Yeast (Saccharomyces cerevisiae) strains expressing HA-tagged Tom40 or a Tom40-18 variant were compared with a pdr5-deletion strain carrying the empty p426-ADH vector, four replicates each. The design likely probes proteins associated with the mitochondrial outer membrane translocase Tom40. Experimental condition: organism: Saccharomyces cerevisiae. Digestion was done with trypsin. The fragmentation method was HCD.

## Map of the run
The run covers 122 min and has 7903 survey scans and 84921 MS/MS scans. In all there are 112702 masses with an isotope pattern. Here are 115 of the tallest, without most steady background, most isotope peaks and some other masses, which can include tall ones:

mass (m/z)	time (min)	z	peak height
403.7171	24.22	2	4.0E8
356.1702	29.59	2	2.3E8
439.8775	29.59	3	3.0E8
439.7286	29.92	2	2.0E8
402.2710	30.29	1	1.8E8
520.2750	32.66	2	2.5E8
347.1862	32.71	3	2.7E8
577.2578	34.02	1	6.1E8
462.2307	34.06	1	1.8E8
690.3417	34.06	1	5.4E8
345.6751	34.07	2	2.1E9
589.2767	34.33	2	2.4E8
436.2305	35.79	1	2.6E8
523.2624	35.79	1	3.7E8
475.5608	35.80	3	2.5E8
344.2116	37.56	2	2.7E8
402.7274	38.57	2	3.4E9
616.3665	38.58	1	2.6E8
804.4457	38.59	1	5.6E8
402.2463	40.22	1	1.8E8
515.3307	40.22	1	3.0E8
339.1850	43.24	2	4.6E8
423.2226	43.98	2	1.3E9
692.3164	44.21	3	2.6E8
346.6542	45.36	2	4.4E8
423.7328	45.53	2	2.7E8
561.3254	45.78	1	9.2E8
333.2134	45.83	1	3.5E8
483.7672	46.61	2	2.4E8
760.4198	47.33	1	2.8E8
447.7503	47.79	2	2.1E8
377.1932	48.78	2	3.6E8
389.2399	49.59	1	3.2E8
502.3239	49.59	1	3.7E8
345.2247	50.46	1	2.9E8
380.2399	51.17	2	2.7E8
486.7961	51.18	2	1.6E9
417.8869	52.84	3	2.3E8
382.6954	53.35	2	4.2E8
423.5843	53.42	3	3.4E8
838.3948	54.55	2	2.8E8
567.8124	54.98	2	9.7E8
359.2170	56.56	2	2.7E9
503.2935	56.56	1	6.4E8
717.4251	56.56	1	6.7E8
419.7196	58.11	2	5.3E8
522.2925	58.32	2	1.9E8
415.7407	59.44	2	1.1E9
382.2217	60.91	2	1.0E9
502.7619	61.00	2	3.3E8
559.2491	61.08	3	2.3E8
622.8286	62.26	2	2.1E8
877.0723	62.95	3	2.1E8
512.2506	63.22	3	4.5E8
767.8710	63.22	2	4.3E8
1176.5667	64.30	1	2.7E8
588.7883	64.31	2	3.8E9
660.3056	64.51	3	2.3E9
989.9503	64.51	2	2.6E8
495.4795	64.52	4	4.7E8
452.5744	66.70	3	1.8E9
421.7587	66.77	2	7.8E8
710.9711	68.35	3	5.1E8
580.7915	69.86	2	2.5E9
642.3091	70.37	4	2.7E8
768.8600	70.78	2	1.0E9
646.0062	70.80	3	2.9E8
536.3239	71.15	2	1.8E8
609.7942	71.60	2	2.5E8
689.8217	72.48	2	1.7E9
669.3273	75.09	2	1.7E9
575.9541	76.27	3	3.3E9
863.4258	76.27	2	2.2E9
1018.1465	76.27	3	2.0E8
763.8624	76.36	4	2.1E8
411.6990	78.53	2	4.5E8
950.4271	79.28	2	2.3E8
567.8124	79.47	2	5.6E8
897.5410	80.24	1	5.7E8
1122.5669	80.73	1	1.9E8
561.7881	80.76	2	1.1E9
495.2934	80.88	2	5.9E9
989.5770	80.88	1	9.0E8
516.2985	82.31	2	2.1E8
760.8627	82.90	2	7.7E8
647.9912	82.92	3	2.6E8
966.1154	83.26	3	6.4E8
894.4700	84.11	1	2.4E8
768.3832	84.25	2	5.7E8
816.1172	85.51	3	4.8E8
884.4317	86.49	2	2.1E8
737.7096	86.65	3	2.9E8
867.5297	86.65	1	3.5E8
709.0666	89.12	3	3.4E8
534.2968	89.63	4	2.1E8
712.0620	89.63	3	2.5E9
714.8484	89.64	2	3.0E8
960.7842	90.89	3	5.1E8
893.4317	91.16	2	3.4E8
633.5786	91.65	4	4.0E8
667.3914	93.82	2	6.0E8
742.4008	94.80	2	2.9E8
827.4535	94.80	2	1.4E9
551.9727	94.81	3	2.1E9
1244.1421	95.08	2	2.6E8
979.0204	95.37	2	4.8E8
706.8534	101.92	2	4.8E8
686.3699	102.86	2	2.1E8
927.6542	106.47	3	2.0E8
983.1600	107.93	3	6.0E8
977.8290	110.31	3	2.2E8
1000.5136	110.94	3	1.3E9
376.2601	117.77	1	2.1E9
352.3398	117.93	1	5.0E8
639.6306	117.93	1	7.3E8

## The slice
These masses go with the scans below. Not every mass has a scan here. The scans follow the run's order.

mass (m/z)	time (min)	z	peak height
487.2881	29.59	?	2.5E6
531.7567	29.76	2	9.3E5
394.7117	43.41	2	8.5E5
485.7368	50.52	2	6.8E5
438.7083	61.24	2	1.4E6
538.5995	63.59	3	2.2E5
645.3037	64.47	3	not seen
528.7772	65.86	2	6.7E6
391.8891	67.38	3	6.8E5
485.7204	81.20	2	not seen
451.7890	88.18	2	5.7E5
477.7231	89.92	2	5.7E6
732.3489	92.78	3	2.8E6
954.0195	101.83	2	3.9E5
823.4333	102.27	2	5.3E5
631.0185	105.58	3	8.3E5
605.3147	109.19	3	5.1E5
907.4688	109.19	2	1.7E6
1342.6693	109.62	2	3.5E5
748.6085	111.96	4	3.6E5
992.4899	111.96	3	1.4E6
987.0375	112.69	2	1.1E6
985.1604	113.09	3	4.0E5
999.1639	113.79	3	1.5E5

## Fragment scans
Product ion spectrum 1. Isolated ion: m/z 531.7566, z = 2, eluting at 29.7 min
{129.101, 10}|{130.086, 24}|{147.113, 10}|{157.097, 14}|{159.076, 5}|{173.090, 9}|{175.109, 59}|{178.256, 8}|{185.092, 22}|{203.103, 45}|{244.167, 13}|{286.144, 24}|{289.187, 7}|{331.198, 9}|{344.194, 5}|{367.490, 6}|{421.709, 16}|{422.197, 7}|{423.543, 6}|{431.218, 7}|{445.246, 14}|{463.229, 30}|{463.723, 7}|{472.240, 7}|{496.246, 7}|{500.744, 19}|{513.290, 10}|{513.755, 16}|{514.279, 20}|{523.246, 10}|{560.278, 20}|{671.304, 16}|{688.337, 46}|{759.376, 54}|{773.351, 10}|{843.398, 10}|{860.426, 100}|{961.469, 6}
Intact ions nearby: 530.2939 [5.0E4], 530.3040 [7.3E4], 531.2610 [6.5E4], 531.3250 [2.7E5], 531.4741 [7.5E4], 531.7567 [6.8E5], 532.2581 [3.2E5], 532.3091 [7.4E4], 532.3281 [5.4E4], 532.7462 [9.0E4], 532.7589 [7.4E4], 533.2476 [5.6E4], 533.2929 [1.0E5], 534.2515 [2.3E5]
Peptide: TTTAQDNSPK
Probability: 0.99
Other candidates: n/a
Annotation: y1 (147.113); y2 (244.167); y3 (331.198); y4 (445.246); y5 (560.278); y6 (688.337); y7 (759.376); y8 (860.426); y9 (961.469); b2 (203.103); y1-NH3 (130.086); y6-NH3 (671.304); y8-NH3 (843.398); y8-H2O 2+ (421.709); y8-NH3 2+ (422.197); y9-H2O 2+ (472.240); b2-H2O (185.092); b3-H2O (286.144); a2 (175.109); precursor-NH3 2+ (523.246)

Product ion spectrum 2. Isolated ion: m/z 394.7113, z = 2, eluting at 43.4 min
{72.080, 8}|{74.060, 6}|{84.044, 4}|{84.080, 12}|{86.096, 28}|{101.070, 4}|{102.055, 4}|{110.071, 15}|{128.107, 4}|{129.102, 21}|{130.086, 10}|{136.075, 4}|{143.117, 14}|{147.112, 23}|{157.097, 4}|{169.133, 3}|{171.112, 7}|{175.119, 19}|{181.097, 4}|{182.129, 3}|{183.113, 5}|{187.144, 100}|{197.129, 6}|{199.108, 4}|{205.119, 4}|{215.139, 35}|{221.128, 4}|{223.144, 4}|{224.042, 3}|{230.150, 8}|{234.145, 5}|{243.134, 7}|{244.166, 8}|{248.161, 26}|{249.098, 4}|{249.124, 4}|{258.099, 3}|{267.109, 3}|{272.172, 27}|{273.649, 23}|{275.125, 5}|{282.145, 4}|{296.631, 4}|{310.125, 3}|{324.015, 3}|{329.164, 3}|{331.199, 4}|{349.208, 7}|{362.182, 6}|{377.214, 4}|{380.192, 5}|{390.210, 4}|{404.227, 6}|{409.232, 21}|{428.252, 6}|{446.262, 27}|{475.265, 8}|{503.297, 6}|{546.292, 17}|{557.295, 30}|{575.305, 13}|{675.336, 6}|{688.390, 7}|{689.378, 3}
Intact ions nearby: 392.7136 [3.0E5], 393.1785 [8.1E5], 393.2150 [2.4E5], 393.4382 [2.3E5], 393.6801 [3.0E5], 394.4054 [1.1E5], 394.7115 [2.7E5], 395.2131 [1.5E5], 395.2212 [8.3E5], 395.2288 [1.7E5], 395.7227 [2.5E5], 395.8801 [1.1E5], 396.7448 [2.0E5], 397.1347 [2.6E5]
Peptide: LETNPSK
Probability: 0.60
Other candidates: n/a
Annotation: y1 (147.112); y2 (234.145); y3 (331.199); y5 (546.292); y5 2+ (273.649); y6 (675.336); b2 (243.134); y1-H2O (129.102); y1-NH3 (130.086); y6-H2O 2+ (329.164); a2 (215.139); imm(T) (74.060); imm(E-H2O) (84.044); imm(K-NH3) (84.080); imm(L/I) (86.096); imm(E) (102.055)

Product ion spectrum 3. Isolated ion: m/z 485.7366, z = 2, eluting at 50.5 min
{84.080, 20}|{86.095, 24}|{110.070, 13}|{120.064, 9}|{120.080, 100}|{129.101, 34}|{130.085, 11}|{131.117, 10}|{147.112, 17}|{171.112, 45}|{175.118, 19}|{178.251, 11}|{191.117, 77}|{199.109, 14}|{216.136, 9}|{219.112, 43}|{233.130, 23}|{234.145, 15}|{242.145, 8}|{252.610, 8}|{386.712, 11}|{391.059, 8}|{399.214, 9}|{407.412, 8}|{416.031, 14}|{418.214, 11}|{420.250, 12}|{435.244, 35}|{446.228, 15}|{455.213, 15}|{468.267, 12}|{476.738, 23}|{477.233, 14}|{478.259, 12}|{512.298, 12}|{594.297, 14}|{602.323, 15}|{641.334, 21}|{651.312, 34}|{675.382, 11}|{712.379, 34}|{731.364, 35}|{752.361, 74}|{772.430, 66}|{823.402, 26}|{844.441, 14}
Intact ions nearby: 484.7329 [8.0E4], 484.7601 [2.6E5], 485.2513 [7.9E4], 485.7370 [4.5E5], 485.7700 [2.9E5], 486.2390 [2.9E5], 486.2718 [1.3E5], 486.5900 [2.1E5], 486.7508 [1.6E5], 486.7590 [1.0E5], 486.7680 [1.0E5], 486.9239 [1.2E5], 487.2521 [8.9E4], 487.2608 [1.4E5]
Peptide: FATGC[+71.0371]SVSK
Probability: 0.90
Other candidates: n/a
Annotation: y1 (147.112); y2 (234.145); y4 (420.250); y5 (594.297); y6 (651.312); y7 (752.361); y8 (823.402); b2 (219.112); y1-H2O (129.101); y1-NH3 (130.085); y2-H2O (216.136); a2 (191.117); precursor-H2O 2+ (476.738); imm(K-NH3) (84.080); imm(F) (120.080)

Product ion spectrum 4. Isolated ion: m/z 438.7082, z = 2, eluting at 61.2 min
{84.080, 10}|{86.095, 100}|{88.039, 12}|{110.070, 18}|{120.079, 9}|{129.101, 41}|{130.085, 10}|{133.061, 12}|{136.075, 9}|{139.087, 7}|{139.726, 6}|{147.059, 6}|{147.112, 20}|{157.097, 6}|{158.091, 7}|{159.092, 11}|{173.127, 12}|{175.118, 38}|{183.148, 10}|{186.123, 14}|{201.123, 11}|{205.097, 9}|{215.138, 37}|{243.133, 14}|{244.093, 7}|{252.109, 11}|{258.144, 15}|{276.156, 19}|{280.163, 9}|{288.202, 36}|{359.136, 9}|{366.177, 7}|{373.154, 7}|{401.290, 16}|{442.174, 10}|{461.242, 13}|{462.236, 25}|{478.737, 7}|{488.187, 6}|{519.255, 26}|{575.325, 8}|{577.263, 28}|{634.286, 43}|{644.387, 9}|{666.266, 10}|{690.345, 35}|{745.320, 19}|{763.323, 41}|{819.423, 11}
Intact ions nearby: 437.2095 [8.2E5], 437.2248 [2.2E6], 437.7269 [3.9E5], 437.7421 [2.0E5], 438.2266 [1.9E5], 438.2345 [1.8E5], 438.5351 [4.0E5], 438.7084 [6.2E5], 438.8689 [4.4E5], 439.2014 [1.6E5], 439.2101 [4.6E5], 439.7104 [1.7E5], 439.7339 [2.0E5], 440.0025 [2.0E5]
Peptide: IEDGWEK
Probability: 0.99
Other candidates: n/a
Annotation: y1 (147.112); y2 (276.156); y3 (462.236); y4 (519.255); y5 (634.286); y6 (763.323); b2 (243.133); y1-H2O (129.101); y1-NH3 (130.085); y2-H2O (258.144); y6-H2O (745.320); a2 (215.138); int DGW (359.136); imm(K-NH3) (84.080); imm(L/I) (86.095); imm(D) (88.039); imm(W) (159.092)

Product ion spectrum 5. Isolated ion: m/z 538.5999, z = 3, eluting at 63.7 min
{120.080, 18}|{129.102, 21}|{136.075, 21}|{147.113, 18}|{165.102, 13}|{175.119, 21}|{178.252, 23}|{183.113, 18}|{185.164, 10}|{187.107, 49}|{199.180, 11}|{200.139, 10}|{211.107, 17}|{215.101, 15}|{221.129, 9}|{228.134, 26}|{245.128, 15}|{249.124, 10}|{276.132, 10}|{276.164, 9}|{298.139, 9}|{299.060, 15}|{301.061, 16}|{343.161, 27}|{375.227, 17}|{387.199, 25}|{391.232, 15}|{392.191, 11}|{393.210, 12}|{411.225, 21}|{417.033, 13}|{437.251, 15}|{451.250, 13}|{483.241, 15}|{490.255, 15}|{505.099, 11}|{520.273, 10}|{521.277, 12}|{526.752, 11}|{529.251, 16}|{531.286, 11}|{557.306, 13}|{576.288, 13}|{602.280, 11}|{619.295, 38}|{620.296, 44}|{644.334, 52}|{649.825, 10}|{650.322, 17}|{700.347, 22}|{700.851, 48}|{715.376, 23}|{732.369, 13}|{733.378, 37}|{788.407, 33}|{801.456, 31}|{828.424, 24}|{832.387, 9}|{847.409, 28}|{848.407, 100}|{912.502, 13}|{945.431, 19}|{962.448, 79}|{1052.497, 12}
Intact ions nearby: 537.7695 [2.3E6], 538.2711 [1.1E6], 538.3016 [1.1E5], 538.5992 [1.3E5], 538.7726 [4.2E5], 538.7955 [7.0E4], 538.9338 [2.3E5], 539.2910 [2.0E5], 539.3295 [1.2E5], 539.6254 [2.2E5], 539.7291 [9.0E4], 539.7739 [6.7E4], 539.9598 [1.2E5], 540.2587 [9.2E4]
Peptide: DVTFVSHC[+71.0371]GIAHTR
Probability: 0.90
Other candidates: n/a
Annotation: y1 (175.119); y2 (276.164); y7 (828.424); y8 2+ (483.241); y9 (1052.497); y9 2+ (526.752); y10 2+ (576.288); y11 2+ (649.825); y12 2+ (700.347); b2 (215.101); b3-H2O (298.139); a2 (187.107); imm(F) (120.080)

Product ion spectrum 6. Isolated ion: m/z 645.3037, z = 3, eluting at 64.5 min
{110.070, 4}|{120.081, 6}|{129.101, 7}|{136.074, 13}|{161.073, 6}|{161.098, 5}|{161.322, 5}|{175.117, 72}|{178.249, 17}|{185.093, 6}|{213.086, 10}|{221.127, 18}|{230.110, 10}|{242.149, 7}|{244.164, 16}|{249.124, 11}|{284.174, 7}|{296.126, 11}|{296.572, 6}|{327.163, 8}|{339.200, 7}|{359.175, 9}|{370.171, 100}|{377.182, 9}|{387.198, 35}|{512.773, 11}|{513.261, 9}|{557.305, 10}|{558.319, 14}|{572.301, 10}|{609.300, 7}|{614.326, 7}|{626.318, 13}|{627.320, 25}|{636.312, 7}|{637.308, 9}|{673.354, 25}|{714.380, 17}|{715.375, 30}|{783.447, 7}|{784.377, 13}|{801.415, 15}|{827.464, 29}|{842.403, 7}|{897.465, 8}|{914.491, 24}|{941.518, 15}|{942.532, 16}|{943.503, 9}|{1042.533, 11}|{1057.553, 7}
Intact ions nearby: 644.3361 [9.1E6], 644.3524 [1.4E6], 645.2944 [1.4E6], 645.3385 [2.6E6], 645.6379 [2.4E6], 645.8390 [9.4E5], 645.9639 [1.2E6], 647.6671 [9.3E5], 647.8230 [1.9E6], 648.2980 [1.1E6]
Peptide: no reliable match

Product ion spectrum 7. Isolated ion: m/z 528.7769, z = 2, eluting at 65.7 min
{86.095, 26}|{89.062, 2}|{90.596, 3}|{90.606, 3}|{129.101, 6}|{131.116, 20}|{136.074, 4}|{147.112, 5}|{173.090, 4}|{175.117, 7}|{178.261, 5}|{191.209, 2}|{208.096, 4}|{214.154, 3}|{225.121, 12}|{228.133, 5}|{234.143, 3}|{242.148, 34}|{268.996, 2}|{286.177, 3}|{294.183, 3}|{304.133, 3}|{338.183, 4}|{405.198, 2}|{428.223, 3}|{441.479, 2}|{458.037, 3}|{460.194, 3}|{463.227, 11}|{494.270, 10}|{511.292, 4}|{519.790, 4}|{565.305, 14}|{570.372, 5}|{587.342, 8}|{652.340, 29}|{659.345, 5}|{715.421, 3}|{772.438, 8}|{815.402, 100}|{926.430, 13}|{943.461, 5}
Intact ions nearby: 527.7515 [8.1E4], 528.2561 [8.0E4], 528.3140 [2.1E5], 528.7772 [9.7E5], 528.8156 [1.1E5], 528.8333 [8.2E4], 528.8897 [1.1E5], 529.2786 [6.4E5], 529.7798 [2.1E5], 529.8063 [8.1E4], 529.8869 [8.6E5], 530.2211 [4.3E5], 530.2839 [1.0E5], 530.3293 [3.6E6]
Peptide: LQYSAGVYR
Probability: 0.99
Other candidates: n/a
Annotation: y1 (175.117); y2 (338.183); y4 (494.270); y5 (565.305); y6 (652.340); y7 (815.402); y8 (943.461); b2 (242.148); y8-NH3 (926.430); y8-H2O 2+ (463.227); b2-NH3 (225.121); a2 (214.154); int AGV (228.133); imm(L/I) (86.095); imm(Y) (136.074)

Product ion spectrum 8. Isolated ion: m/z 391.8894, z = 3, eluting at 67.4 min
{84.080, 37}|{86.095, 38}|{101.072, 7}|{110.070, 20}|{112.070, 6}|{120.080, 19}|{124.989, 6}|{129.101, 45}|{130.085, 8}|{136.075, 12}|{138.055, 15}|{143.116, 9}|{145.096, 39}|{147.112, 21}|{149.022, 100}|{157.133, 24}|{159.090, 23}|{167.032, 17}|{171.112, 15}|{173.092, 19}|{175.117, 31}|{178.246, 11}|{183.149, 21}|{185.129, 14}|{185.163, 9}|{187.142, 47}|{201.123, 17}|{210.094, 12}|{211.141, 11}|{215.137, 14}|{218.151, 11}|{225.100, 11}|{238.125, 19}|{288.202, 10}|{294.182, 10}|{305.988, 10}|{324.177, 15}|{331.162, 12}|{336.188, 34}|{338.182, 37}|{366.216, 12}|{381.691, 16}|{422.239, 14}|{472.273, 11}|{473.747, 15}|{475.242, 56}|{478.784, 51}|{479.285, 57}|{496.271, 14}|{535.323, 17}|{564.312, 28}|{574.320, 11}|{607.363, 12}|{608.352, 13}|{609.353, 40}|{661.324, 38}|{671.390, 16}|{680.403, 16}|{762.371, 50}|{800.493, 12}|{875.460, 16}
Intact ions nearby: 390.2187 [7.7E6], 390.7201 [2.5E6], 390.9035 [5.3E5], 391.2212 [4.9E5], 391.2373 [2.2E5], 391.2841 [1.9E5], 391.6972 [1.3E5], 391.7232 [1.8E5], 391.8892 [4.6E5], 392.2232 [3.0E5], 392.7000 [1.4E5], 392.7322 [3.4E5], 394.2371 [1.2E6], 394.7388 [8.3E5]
Peptide: KVALTWHYR
Probability: 0.99
Other candidates: n/a
Annotation: y1 (175.117); y2 (338.182); y3 (475.242); y3 2+ (238.125); y4 (661.324); y4 2+ (331.162); y5 (762.371); y5 2+ (381.691); y6 (875.460); y7 2+ (473.747); b2-NH3 (211.141); imm(K-NH3) (84.080); imm(L/I) (86.095); imm(H) (110.070); imm(Y) (136.075); imm(W) (159.090)

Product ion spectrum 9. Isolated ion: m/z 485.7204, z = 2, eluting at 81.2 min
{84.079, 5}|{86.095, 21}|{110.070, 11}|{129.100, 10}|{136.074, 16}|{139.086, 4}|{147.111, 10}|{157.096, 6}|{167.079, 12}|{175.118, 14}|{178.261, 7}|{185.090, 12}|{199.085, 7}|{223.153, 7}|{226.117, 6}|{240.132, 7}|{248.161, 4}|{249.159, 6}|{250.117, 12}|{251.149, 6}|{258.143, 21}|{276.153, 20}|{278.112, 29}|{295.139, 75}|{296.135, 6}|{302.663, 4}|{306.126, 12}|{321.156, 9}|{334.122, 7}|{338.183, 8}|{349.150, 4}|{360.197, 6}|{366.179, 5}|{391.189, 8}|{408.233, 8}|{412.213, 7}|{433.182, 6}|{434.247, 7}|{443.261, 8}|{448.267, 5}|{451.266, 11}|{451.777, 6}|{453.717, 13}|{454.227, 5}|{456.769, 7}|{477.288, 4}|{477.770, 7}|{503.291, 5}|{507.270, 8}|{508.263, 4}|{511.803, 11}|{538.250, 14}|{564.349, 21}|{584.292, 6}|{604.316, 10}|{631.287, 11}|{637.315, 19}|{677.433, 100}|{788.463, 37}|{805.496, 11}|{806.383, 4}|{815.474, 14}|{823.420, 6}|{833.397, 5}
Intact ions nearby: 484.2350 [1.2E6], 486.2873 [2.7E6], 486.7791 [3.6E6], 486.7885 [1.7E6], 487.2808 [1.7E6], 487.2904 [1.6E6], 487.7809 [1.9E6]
Peptide: M[Oxidation]WVFDEK
Probability: 0.99
Other candidates: n/a
Annotation: y1 (147.111); y2 (276.153); y3 (391.189); y4 (538.250); y5 (637.315); b2 (334.122); b3 (433.182); y1-H2O (129.100); y2-H2O (258.143); y6-NH3 (806.383); b5-CH4SO (631.287); a2 (306.126); precursor-CH4SO 2+ (453.717); imm(K-NH3) (84.079)

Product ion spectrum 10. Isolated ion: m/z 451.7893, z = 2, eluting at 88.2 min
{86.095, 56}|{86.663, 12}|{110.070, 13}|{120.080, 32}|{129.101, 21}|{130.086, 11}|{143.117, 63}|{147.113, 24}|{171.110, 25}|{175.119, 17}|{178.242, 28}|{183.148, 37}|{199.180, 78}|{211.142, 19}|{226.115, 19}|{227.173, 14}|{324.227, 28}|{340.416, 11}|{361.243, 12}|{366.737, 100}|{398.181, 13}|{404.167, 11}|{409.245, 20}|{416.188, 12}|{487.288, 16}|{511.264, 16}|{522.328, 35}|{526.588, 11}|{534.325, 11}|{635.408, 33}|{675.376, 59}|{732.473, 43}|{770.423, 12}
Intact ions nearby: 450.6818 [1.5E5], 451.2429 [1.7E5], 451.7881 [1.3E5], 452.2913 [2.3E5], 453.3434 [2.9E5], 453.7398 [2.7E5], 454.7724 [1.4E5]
Peptide: GIPLIYVK
Probability: 0.98
Other candidates: n/a
Annotation: y1 (147.113); y3 (409.245); y4 (522.328); y5 (635.408); y6 (732.473); y6 2+ (366.737); b2 (171.110); y1-H2O (129.101); y1-NH3 (130.086); a2 (143.117); int IP-CO (183.148); int LI-CO (199.180); int IP (211.142); int LI (227.173); int IPL (324.227); int PLIY (487.288); imm(L/I) (86.095)

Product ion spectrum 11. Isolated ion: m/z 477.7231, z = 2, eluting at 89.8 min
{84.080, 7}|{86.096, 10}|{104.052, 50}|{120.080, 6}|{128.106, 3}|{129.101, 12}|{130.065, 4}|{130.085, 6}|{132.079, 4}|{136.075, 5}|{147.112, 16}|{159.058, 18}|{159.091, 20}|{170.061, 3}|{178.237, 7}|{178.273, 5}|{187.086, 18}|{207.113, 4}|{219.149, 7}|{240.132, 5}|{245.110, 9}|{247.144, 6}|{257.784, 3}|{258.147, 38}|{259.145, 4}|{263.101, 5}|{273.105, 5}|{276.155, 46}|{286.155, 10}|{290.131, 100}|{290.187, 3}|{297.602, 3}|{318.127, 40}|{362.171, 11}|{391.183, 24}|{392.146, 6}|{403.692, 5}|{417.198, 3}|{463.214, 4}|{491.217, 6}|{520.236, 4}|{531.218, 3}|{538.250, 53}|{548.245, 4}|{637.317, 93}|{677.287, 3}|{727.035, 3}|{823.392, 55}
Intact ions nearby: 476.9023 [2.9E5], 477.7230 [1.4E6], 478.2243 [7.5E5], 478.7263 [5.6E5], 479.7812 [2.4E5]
Compared with scan 9, this peptide measures about 15.99 Da lighter. Recurring here: scan 9's y1, y2, y3, y4 and y5. Shifted by that mass: that scan's b2 to 318.127, b3 to 417.198.
Peptide: MWVFDEK
Probability: 0.99
Other candidates: n/a
Annotation: y1 (147.112); y2 (276.155); y3 (391.183); y4 (538.250); y5 (637.317); y6 (823.392); b2 (318.127); b3 (417.198); y1-H2O (129.101); y1-NH3 (130.085); y2-H2O (258.147); y4-H2O (520.236); y6-NH3 2+ (403.692); a2 (290.131); int VF-CO (219.149); int VF (247.144); int FD (263.101); int WV (286.155); int VFD (362.171); int FDE (392.146); int VFDE (491.217); imm(K-NH3) (84.080); imm(M) (104.052); imm(F) (120.080); imm(W) (159.091)

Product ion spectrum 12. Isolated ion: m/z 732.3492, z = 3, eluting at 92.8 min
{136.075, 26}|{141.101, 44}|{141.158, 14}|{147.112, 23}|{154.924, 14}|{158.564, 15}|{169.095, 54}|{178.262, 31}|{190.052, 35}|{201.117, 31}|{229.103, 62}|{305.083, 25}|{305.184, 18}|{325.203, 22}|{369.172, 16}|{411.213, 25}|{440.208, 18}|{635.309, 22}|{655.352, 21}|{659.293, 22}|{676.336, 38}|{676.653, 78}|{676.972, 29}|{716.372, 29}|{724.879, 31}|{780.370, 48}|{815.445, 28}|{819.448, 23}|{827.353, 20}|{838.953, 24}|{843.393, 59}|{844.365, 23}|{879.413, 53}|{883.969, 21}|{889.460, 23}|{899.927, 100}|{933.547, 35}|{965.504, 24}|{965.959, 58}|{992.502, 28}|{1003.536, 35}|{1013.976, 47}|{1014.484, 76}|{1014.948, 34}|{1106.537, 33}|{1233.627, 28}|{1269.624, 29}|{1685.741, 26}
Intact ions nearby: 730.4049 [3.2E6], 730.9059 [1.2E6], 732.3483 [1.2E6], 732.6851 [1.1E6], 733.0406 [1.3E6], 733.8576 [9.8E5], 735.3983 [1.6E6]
Peptide: PAPMISDDVYNIVM[Oxidation]ENKDK
Probability: 0.99
Other candidates: n/a
Annotation: y1 (147.112); y6 (780.370); y7 (879.413); y7 2+ (440.208); y8 (992.502); y9 (1106.537); y10 (1269.624); y10 2+ (635.309); y14 (1685.741); y14 2+ (843.393); y15 2+ (899.927); y17 2+ (1013.976); b2 (169.095); b8 (827.353); y11-NH3 2+ (676.336); a2 (141.101); imm(Y) (136.075); y17 2+ 13C (1014.484)

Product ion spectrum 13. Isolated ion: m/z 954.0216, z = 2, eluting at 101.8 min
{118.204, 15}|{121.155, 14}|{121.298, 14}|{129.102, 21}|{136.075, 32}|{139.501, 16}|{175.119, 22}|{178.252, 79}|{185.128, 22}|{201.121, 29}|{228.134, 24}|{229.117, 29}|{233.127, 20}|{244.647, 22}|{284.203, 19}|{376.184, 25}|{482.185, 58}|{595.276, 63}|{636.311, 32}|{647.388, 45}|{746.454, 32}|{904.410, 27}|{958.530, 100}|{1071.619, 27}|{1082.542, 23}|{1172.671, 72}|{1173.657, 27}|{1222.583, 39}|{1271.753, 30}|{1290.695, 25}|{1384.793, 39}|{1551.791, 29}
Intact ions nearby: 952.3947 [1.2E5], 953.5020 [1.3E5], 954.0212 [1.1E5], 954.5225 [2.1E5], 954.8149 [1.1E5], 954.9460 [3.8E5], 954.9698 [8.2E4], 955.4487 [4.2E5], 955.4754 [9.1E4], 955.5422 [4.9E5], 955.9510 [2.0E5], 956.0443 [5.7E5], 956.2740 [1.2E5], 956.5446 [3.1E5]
Peptide: EVFM[Oxidation]LVTLPDVPGAFKK
Probability: 0.99
Other candidates: n/a
Annotation: y6 (647.388); y7 (746.454); y9 (958.530); y10 (1071.619); y11 (1172.671); y12 (1271.753); y13 (1384.793); b2 (229.117); b3 (376.184); b5 (636.311); y1-H2O (129.102); a2 (201.121)

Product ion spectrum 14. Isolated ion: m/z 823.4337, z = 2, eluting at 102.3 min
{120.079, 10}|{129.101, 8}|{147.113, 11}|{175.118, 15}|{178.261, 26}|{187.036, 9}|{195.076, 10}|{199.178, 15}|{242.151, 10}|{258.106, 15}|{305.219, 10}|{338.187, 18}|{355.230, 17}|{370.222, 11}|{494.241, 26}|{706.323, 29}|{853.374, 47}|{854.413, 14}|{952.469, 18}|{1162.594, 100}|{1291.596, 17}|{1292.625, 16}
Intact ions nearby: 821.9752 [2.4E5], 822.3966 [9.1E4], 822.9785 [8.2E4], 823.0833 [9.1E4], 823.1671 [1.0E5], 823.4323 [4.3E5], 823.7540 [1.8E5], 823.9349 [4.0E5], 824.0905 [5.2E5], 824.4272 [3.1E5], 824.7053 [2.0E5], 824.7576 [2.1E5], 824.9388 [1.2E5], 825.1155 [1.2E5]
Peptide: ILQEPLVFPDGFDR
Probability: 0.99
Other candidates: n/a
Annotation: y1 (175.118); y4 (494.241); y6 (706.323); y7 (853.374); y8 (952.469); y10 (1162.594); b3 (355.230); a2 (199.178); int LQ (242.151); imm(F) (120.079)

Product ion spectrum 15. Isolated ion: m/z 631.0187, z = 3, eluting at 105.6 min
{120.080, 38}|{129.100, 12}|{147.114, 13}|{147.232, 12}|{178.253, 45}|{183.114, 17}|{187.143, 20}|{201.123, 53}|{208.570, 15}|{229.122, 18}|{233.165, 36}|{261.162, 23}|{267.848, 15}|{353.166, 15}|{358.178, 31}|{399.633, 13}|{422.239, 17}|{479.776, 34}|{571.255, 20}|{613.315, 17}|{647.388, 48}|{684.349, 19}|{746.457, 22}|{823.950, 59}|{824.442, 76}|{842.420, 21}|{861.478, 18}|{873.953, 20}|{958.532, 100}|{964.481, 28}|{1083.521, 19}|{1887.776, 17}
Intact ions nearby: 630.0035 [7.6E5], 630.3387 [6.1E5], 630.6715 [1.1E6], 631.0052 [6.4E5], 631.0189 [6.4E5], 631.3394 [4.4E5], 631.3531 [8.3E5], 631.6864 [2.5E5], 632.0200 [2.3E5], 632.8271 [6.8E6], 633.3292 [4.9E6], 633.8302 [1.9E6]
Compared with scan 13, this peptide measures about 15.99 Da lighter. Shared peaks include that scan's b2, y6, y7 and y9.
Peptide: EVFMLVTLPDVPGAFKK
Probability: 0.90
Other candidates: n/a
Annotation: y1 (147.114); y6 (647.388); y7 (746.457); y8 (861.478); y9 (958.532); y9 2+ (479.776); b2 (229.122); y8-H2O 2+ (422.239); b3-H2O (358.178); a2 (201.123); imm(F) (120.080)

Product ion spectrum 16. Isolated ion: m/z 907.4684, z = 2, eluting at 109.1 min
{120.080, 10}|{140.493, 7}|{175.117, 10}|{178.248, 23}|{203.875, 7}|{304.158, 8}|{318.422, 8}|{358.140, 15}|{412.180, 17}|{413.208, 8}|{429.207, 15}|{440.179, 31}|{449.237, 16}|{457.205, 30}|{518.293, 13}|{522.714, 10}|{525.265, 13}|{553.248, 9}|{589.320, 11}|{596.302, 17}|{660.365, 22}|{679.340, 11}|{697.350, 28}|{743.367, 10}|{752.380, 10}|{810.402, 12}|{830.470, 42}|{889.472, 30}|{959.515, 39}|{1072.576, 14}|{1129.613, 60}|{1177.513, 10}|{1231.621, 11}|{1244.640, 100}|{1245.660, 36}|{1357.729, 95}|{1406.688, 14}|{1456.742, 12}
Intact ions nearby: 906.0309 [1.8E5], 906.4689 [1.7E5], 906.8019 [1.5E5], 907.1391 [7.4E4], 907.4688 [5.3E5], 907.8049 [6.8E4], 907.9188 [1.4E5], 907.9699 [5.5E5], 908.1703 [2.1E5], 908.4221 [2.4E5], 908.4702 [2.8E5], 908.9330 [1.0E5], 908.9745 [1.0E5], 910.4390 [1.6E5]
Peptide: GDANVIDGLEGLAATIER
Probability: 0.99
Other candidates: n/a
Annotation: y1 (175.117); y2 (304.158); y4 (518.293); y5 (589.320); y6 (660.365); y8 (830.470); y9 (959.515); y11 (1129.613); y12 (1244.640); y13 (1357.729); b4 (358.140); b5 (457.205); b5-NH3 (440.179); a5 (429.207)

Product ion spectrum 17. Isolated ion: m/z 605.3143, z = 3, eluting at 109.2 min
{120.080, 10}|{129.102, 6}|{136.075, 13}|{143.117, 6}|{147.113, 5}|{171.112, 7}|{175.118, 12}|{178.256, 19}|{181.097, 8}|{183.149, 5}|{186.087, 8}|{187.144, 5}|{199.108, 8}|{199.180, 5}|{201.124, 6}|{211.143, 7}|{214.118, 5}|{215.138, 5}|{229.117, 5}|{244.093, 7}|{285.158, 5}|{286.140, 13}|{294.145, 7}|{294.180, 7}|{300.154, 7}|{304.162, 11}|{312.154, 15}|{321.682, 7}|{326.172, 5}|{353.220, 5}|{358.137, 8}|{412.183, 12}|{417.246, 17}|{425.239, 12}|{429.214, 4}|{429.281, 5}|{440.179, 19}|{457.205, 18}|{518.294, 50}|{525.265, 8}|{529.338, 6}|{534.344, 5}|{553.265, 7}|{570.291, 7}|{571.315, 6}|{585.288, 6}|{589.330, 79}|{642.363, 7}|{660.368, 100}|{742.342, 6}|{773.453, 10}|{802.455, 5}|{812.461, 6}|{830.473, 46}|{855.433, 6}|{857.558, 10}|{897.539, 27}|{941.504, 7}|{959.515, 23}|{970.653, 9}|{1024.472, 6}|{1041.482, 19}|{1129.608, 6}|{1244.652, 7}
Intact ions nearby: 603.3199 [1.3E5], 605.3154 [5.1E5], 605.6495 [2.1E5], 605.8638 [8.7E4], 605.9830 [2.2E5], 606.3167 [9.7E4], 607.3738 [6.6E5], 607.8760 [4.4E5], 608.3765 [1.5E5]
Same neutral mass as scan 16, at another charge and at about the same time. Recurring here: that scan's y1, y2, y4, y5, y6, y8, y9 and y12.
Peptide: GDANVIDGLEGLAATIER
Probability: 0.99
Other candidates: n/a
Annotation: y1 (175.118); y2 (304.162); y3 (417.246); y4 (518.294); y5 (589.330); y6 (660.368); y7 (773.453); y8 (830.473); y9 (959.515); y12 (1244.652); b3 (244.093); b4 (358.137); b5 (457.205); b6 (570.291); b8 (742.342); b11 (1041.482); y5-H2O (571.315); y6-H2O (642.363); y6-H2O 2+ (321.682); y8-H2O (812.461); y9-H2O (941.504); b5-NH3 (440.179); b6-NH3 (553.265); b11-NH3 (1024.472); int GL-CO (143.117); int GL (171.112); int AN (186.087); int TI-CO (187.144); int ID-CO (201.124); int NV (214.118); int TI (215.138); int ID (229.117); int ANV (285.158); int IDG (286.140); int GLE (300.154)

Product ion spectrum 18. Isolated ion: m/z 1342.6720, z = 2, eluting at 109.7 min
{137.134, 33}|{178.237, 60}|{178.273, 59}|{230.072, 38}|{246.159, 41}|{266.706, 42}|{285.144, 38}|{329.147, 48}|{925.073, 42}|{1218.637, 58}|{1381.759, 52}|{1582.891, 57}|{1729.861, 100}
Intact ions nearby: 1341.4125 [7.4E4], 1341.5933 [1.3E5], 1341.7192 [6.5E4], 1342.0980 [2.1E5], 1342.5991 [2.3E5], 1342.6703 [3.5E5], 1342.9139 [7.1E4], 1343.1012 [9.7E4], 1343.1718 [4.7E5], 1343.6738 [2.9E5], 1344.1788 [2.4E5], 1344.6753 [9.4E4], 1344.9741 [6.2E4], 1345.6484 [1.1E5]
Peptide: NDVAQGQEIFNSYGELSNVFLLAR
Probability: 0.60
Other candidates: n/a
Annotation: y2 (246.159); y12 (1381.759); y15 (1729.861); b3 (329.147)

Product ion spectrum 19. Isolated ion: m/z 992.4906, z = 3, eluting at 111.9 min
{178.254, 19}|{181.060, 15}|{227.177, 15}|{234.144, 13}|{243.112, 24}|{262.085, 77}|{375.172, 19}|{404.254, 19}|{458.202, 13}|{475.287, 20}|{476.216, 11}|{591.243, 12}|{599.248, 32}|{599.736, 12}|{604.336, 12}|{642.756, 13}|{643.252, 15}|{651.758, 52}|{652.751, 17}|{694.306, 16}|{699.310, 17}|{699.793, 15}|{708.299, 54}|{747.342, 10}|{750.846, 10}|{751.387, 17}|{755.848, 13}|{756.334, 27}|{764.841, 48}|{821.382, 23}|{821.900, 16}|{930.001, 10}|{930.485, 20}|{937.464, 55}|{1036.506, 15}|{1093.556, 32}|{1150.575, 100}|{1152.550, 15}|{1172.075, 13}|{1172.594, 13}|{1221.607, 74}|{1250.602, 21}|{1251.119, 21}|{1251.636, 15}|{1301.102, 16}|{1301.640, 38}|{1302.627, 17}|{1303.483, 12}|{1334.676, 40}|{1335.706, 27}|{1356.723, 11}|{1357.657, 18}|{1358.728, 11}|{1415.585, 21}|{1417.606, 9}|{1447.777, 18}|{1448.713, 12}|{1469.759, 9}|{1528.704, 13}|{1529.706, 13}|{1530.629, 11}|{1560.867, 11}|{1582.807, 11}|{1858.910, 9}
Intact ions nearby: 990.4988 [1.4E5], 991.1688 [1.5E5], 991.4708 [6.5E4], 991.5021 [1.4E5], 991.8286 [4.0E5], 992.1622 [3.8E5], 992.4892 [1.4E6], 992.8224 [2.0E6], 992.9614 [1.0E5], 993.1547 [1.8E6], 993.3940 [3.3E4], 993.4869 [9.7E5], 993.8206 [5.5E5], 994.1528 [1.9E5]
Peptide: NM[Oxidation]ITGTSQADC[Propionamide]AILIIAGGVGEFEAGISK plus a sodium ion in place of a proton (+21.982 Da), site not determined
Probability: 0.40
Other candidates: n/a
Annotation: y2 (234.144); y4 (404.254); y5 (475.287); y6 (604.336); y7 (751.387); y9 (937.464); y11 (1093.556); y12 (1150.575); y13 (1221.607); y14 (1334.676); y15 (1447.777); y16 (1560.867); y25 2+ (1250.602); b2 (262.085); b3 (375.172); b4 (476.216); b13 (1415.585); b4-H2O (458.202); int IL (227.177)

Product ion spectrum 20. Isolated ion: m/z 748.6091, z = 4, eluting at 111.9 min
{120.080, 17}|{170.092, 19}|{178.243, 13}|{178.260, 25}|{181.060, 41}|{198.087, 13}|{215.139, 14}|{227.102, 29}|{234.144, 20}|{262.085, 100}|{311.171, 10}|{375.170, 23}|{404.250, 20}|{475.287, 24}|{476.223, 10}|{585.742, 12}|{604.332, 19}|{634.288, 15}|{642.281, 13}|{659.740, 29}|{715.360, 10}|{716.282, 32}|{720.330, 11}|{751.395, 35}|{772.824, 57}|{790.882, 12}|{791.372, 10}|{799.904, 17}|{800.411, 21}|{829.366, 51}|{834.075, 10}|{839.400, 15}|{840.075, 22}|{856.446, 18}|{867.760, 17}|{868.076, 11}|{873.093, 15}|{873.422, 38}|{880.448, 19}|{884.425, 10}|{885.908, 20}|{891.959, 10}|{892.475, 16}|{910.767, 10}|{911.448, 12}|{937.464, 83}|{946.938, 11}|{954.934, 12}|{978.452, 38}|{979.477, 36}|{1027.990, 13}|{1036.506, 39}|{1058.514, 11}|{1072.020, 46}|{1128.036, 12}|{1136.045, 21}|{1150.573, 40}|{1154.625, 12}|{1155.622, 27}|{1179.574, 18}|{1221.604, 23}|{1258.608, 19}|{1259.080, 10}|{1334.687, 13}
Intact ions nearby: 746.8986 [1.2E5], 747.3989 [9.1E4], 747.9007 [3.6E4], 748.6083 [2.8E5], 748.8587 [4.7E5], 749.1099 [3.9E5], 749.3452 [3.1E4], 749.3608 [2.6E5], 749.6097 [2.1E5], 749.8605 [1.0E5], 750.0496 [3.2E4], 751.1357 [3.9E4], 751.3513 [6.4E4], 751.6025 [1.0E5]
Peptide: unidentified

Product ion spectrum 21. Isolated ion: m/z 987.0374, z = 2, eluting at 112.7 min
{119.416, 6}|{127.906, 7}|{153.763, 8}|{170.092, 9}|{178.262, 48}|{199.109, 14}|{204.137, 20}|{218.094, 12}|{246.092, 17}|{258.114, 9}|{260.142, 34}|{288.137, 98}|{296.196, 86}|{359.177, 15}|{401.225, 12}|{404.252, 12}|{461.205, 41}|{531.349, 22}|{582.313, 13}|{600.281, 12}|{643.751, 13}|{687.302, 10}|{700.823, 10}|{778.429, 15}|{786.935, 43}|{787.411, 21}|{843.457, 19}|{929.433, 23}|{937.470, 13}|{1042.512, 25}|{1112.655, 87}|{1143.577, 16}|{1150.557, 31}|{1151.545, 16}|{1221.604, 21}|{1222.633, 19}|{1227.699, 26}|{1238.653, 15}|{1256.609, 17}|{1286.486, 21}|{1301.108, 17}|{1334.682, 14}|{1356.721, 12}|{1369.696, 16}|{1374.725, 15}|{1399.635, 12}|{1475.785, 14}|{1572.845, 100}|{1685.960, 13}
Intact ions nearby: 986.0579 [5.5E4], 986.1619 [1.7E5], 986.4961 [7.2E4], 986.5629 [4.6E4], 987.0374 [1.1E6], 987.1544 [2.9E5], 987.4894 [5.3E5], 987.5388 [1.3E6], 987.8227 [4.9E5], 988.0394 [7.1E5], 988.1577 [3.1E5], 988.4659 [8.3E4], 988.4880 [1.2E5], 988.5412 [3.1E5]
Peptide: IC[+71.0371]LPTFDPEELITLIGK
Probability: 0.90
Other candidates: n/a
Annotation: y2 (204.137); y5 (531.349); y10 (1112.655); y11 (1227.699); y12 (1374.725); y13 (1475.785); y14 (1572.845); y14 2+ (786.935); y15 (1685.960); y15 2+ (843.457); b2 (288.137); b3 (401.225); y12-H2O (1356.721); y14-NH3 2+ (778.429); a2 (260.142); int PT (199.109); int PTFD (461.205); int PEELI (582.313); int PTFDPE (687.302)

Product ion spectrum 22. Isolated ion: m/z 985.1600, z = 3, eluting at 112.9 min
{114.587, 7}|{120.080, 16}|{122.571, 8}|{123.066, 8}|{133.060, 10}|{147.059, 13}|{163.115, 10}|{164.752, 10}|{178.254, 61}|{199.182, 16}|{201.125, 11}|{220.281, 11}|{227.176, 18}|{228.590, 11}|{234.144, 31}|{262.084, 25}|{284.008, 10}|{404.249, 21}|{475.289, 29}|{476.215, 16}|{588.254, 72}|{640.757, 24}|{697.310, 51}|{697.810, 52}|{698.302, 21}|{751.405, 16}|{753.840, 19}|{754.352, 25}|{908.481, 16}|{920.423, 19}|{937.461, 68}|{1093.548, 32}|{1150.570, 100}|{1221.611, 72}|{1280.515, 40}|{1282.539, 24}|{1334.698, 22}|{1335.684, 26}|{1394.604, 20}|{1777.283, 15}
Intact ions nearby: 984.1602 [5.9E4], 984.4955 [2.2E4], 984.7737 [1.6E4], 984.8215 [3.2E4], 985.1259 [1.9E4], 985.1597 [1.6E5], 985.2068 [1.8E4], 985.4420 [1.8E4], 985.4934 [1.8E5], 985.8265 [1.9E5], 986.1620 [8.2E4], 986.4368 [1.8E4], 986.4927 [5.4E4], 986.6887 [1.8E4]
Peptide: NM[+15.9949]ITGTSQADC[+71.0371]AILIIAGGVGEFEAGISK
Probability: 0.90
Other candidates: n/a
Annotation: y2 (234.144); y4 (404.249); y5 (475.289); y7 (751.405); y9 (937.461); y11 (1093.548); y12 (1150.570); y13 (1221.611); y14 (1334.698); b2 (262.084); b4 (476.215); b9 (920.423); b12 (1280.515); int IL-CO (199.182); int IS (201.125); int IL (227.176); imm(F) (120.080)

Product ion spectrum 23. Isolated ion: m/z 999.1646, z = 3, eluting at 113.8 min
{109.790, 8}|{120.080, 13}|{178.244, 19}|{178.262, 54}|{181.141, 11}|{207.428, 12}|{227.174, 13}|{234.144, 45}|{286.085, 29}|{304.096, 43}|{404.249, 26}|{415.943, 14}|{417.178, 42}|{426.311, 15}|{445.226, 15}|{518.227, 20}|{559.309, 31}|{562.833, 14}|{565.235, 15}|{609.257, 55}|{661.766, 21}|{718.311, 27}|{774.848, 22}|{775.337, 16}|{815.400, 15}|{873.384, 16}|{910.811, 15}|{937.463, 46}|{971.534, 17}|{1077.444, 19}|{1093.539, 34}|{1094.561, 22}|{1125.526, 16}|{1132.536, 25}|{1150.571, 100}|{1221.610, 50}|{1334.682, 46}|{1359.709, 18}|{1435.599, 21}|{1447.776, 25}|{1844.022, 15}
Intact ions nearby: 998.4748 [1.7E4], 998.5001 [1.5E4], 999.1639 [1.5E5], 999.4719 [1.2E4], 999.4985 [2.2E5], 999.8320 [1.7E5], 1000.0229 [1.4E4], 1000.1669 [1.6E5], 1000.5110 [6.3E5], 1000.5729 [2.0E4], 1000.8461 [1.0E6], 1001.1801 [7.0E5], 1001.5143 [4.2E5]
Peptide: [+42.0106]-NM[+15.9949]ITGTSQADC[+71.0371]AILIIAGGVGEFEAGISK
Probability: 0.40
Other candidates: n/a
Annotation: y2 (234.144); y4 (404.249); y9 (937.463); y11 (1093.539); y12 (1150.571); y13 (1221.610); y14 (1334.682); y15 (1447.776); b2 (304.096); b3 (417.178); b4 (518.227); b10 (1077.444); b13 (1435.599); b2-H2O (286.085); b8-H2O (873.384); int IL (227.174); imm(F) (120.080)

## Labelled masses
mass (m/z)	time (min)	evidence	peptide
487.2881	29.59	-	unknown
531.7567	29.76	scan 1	TTTAQDNSPK
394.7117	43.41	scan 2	LETNPSK (uncertain)
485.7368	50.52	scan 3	FATGC[+71.0371]SVSK
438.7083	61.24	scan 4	IEDGWEK
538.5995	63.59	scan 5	DVTFVSHC[+71.0371]GIAHTR
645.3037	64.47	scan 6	unknown
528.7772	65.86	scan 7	LQYSAGVYR
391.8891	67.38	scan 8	KVALTWHYR
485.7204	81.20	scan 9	M[Oxidation]WVFDEK
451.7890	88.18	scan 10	GIPLIYVK
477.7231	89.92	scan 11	MWVFDEK
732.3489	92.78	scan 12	PAPMISDDVYNIVM[Oxidation]ENKDK
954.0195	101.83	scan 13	EVFM[Oxidation]LVTLPDVPGAFKK
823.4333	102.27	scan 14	ILQEPLVFPDGFDR
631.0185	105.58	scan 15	EVFMLVTLPDVPGAFKK
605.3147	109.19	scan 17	GDANVIDGLEGLAATIER
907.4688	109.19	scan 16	GDANVIDGLEGLAATIER
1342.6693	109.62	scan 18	NDVAQGQEIFNSYGELSNVFLLAR (uncertain)
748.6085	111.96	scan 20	unknown
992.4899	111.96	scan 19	NM[Oxidation]ITGTSQADC[Propionamide]AILIIAGGVGEFEAGISK with a sodium ion in place of a proton (+21.982 Da) (unlocalised) (only a guess)
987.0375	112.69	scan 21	IC[+71.0371]LPTFDPEELITLIGK
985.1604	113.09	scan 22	NM[+15.9949]ITGTSQADC[+71.0371]AILIIAGGVGEFEAGISK
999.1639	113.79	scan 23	[+42.0106]-NM[+15.9949]ITGTSQADC[+71.0371]AILIIAGGVGEFEAGISK (only a guess)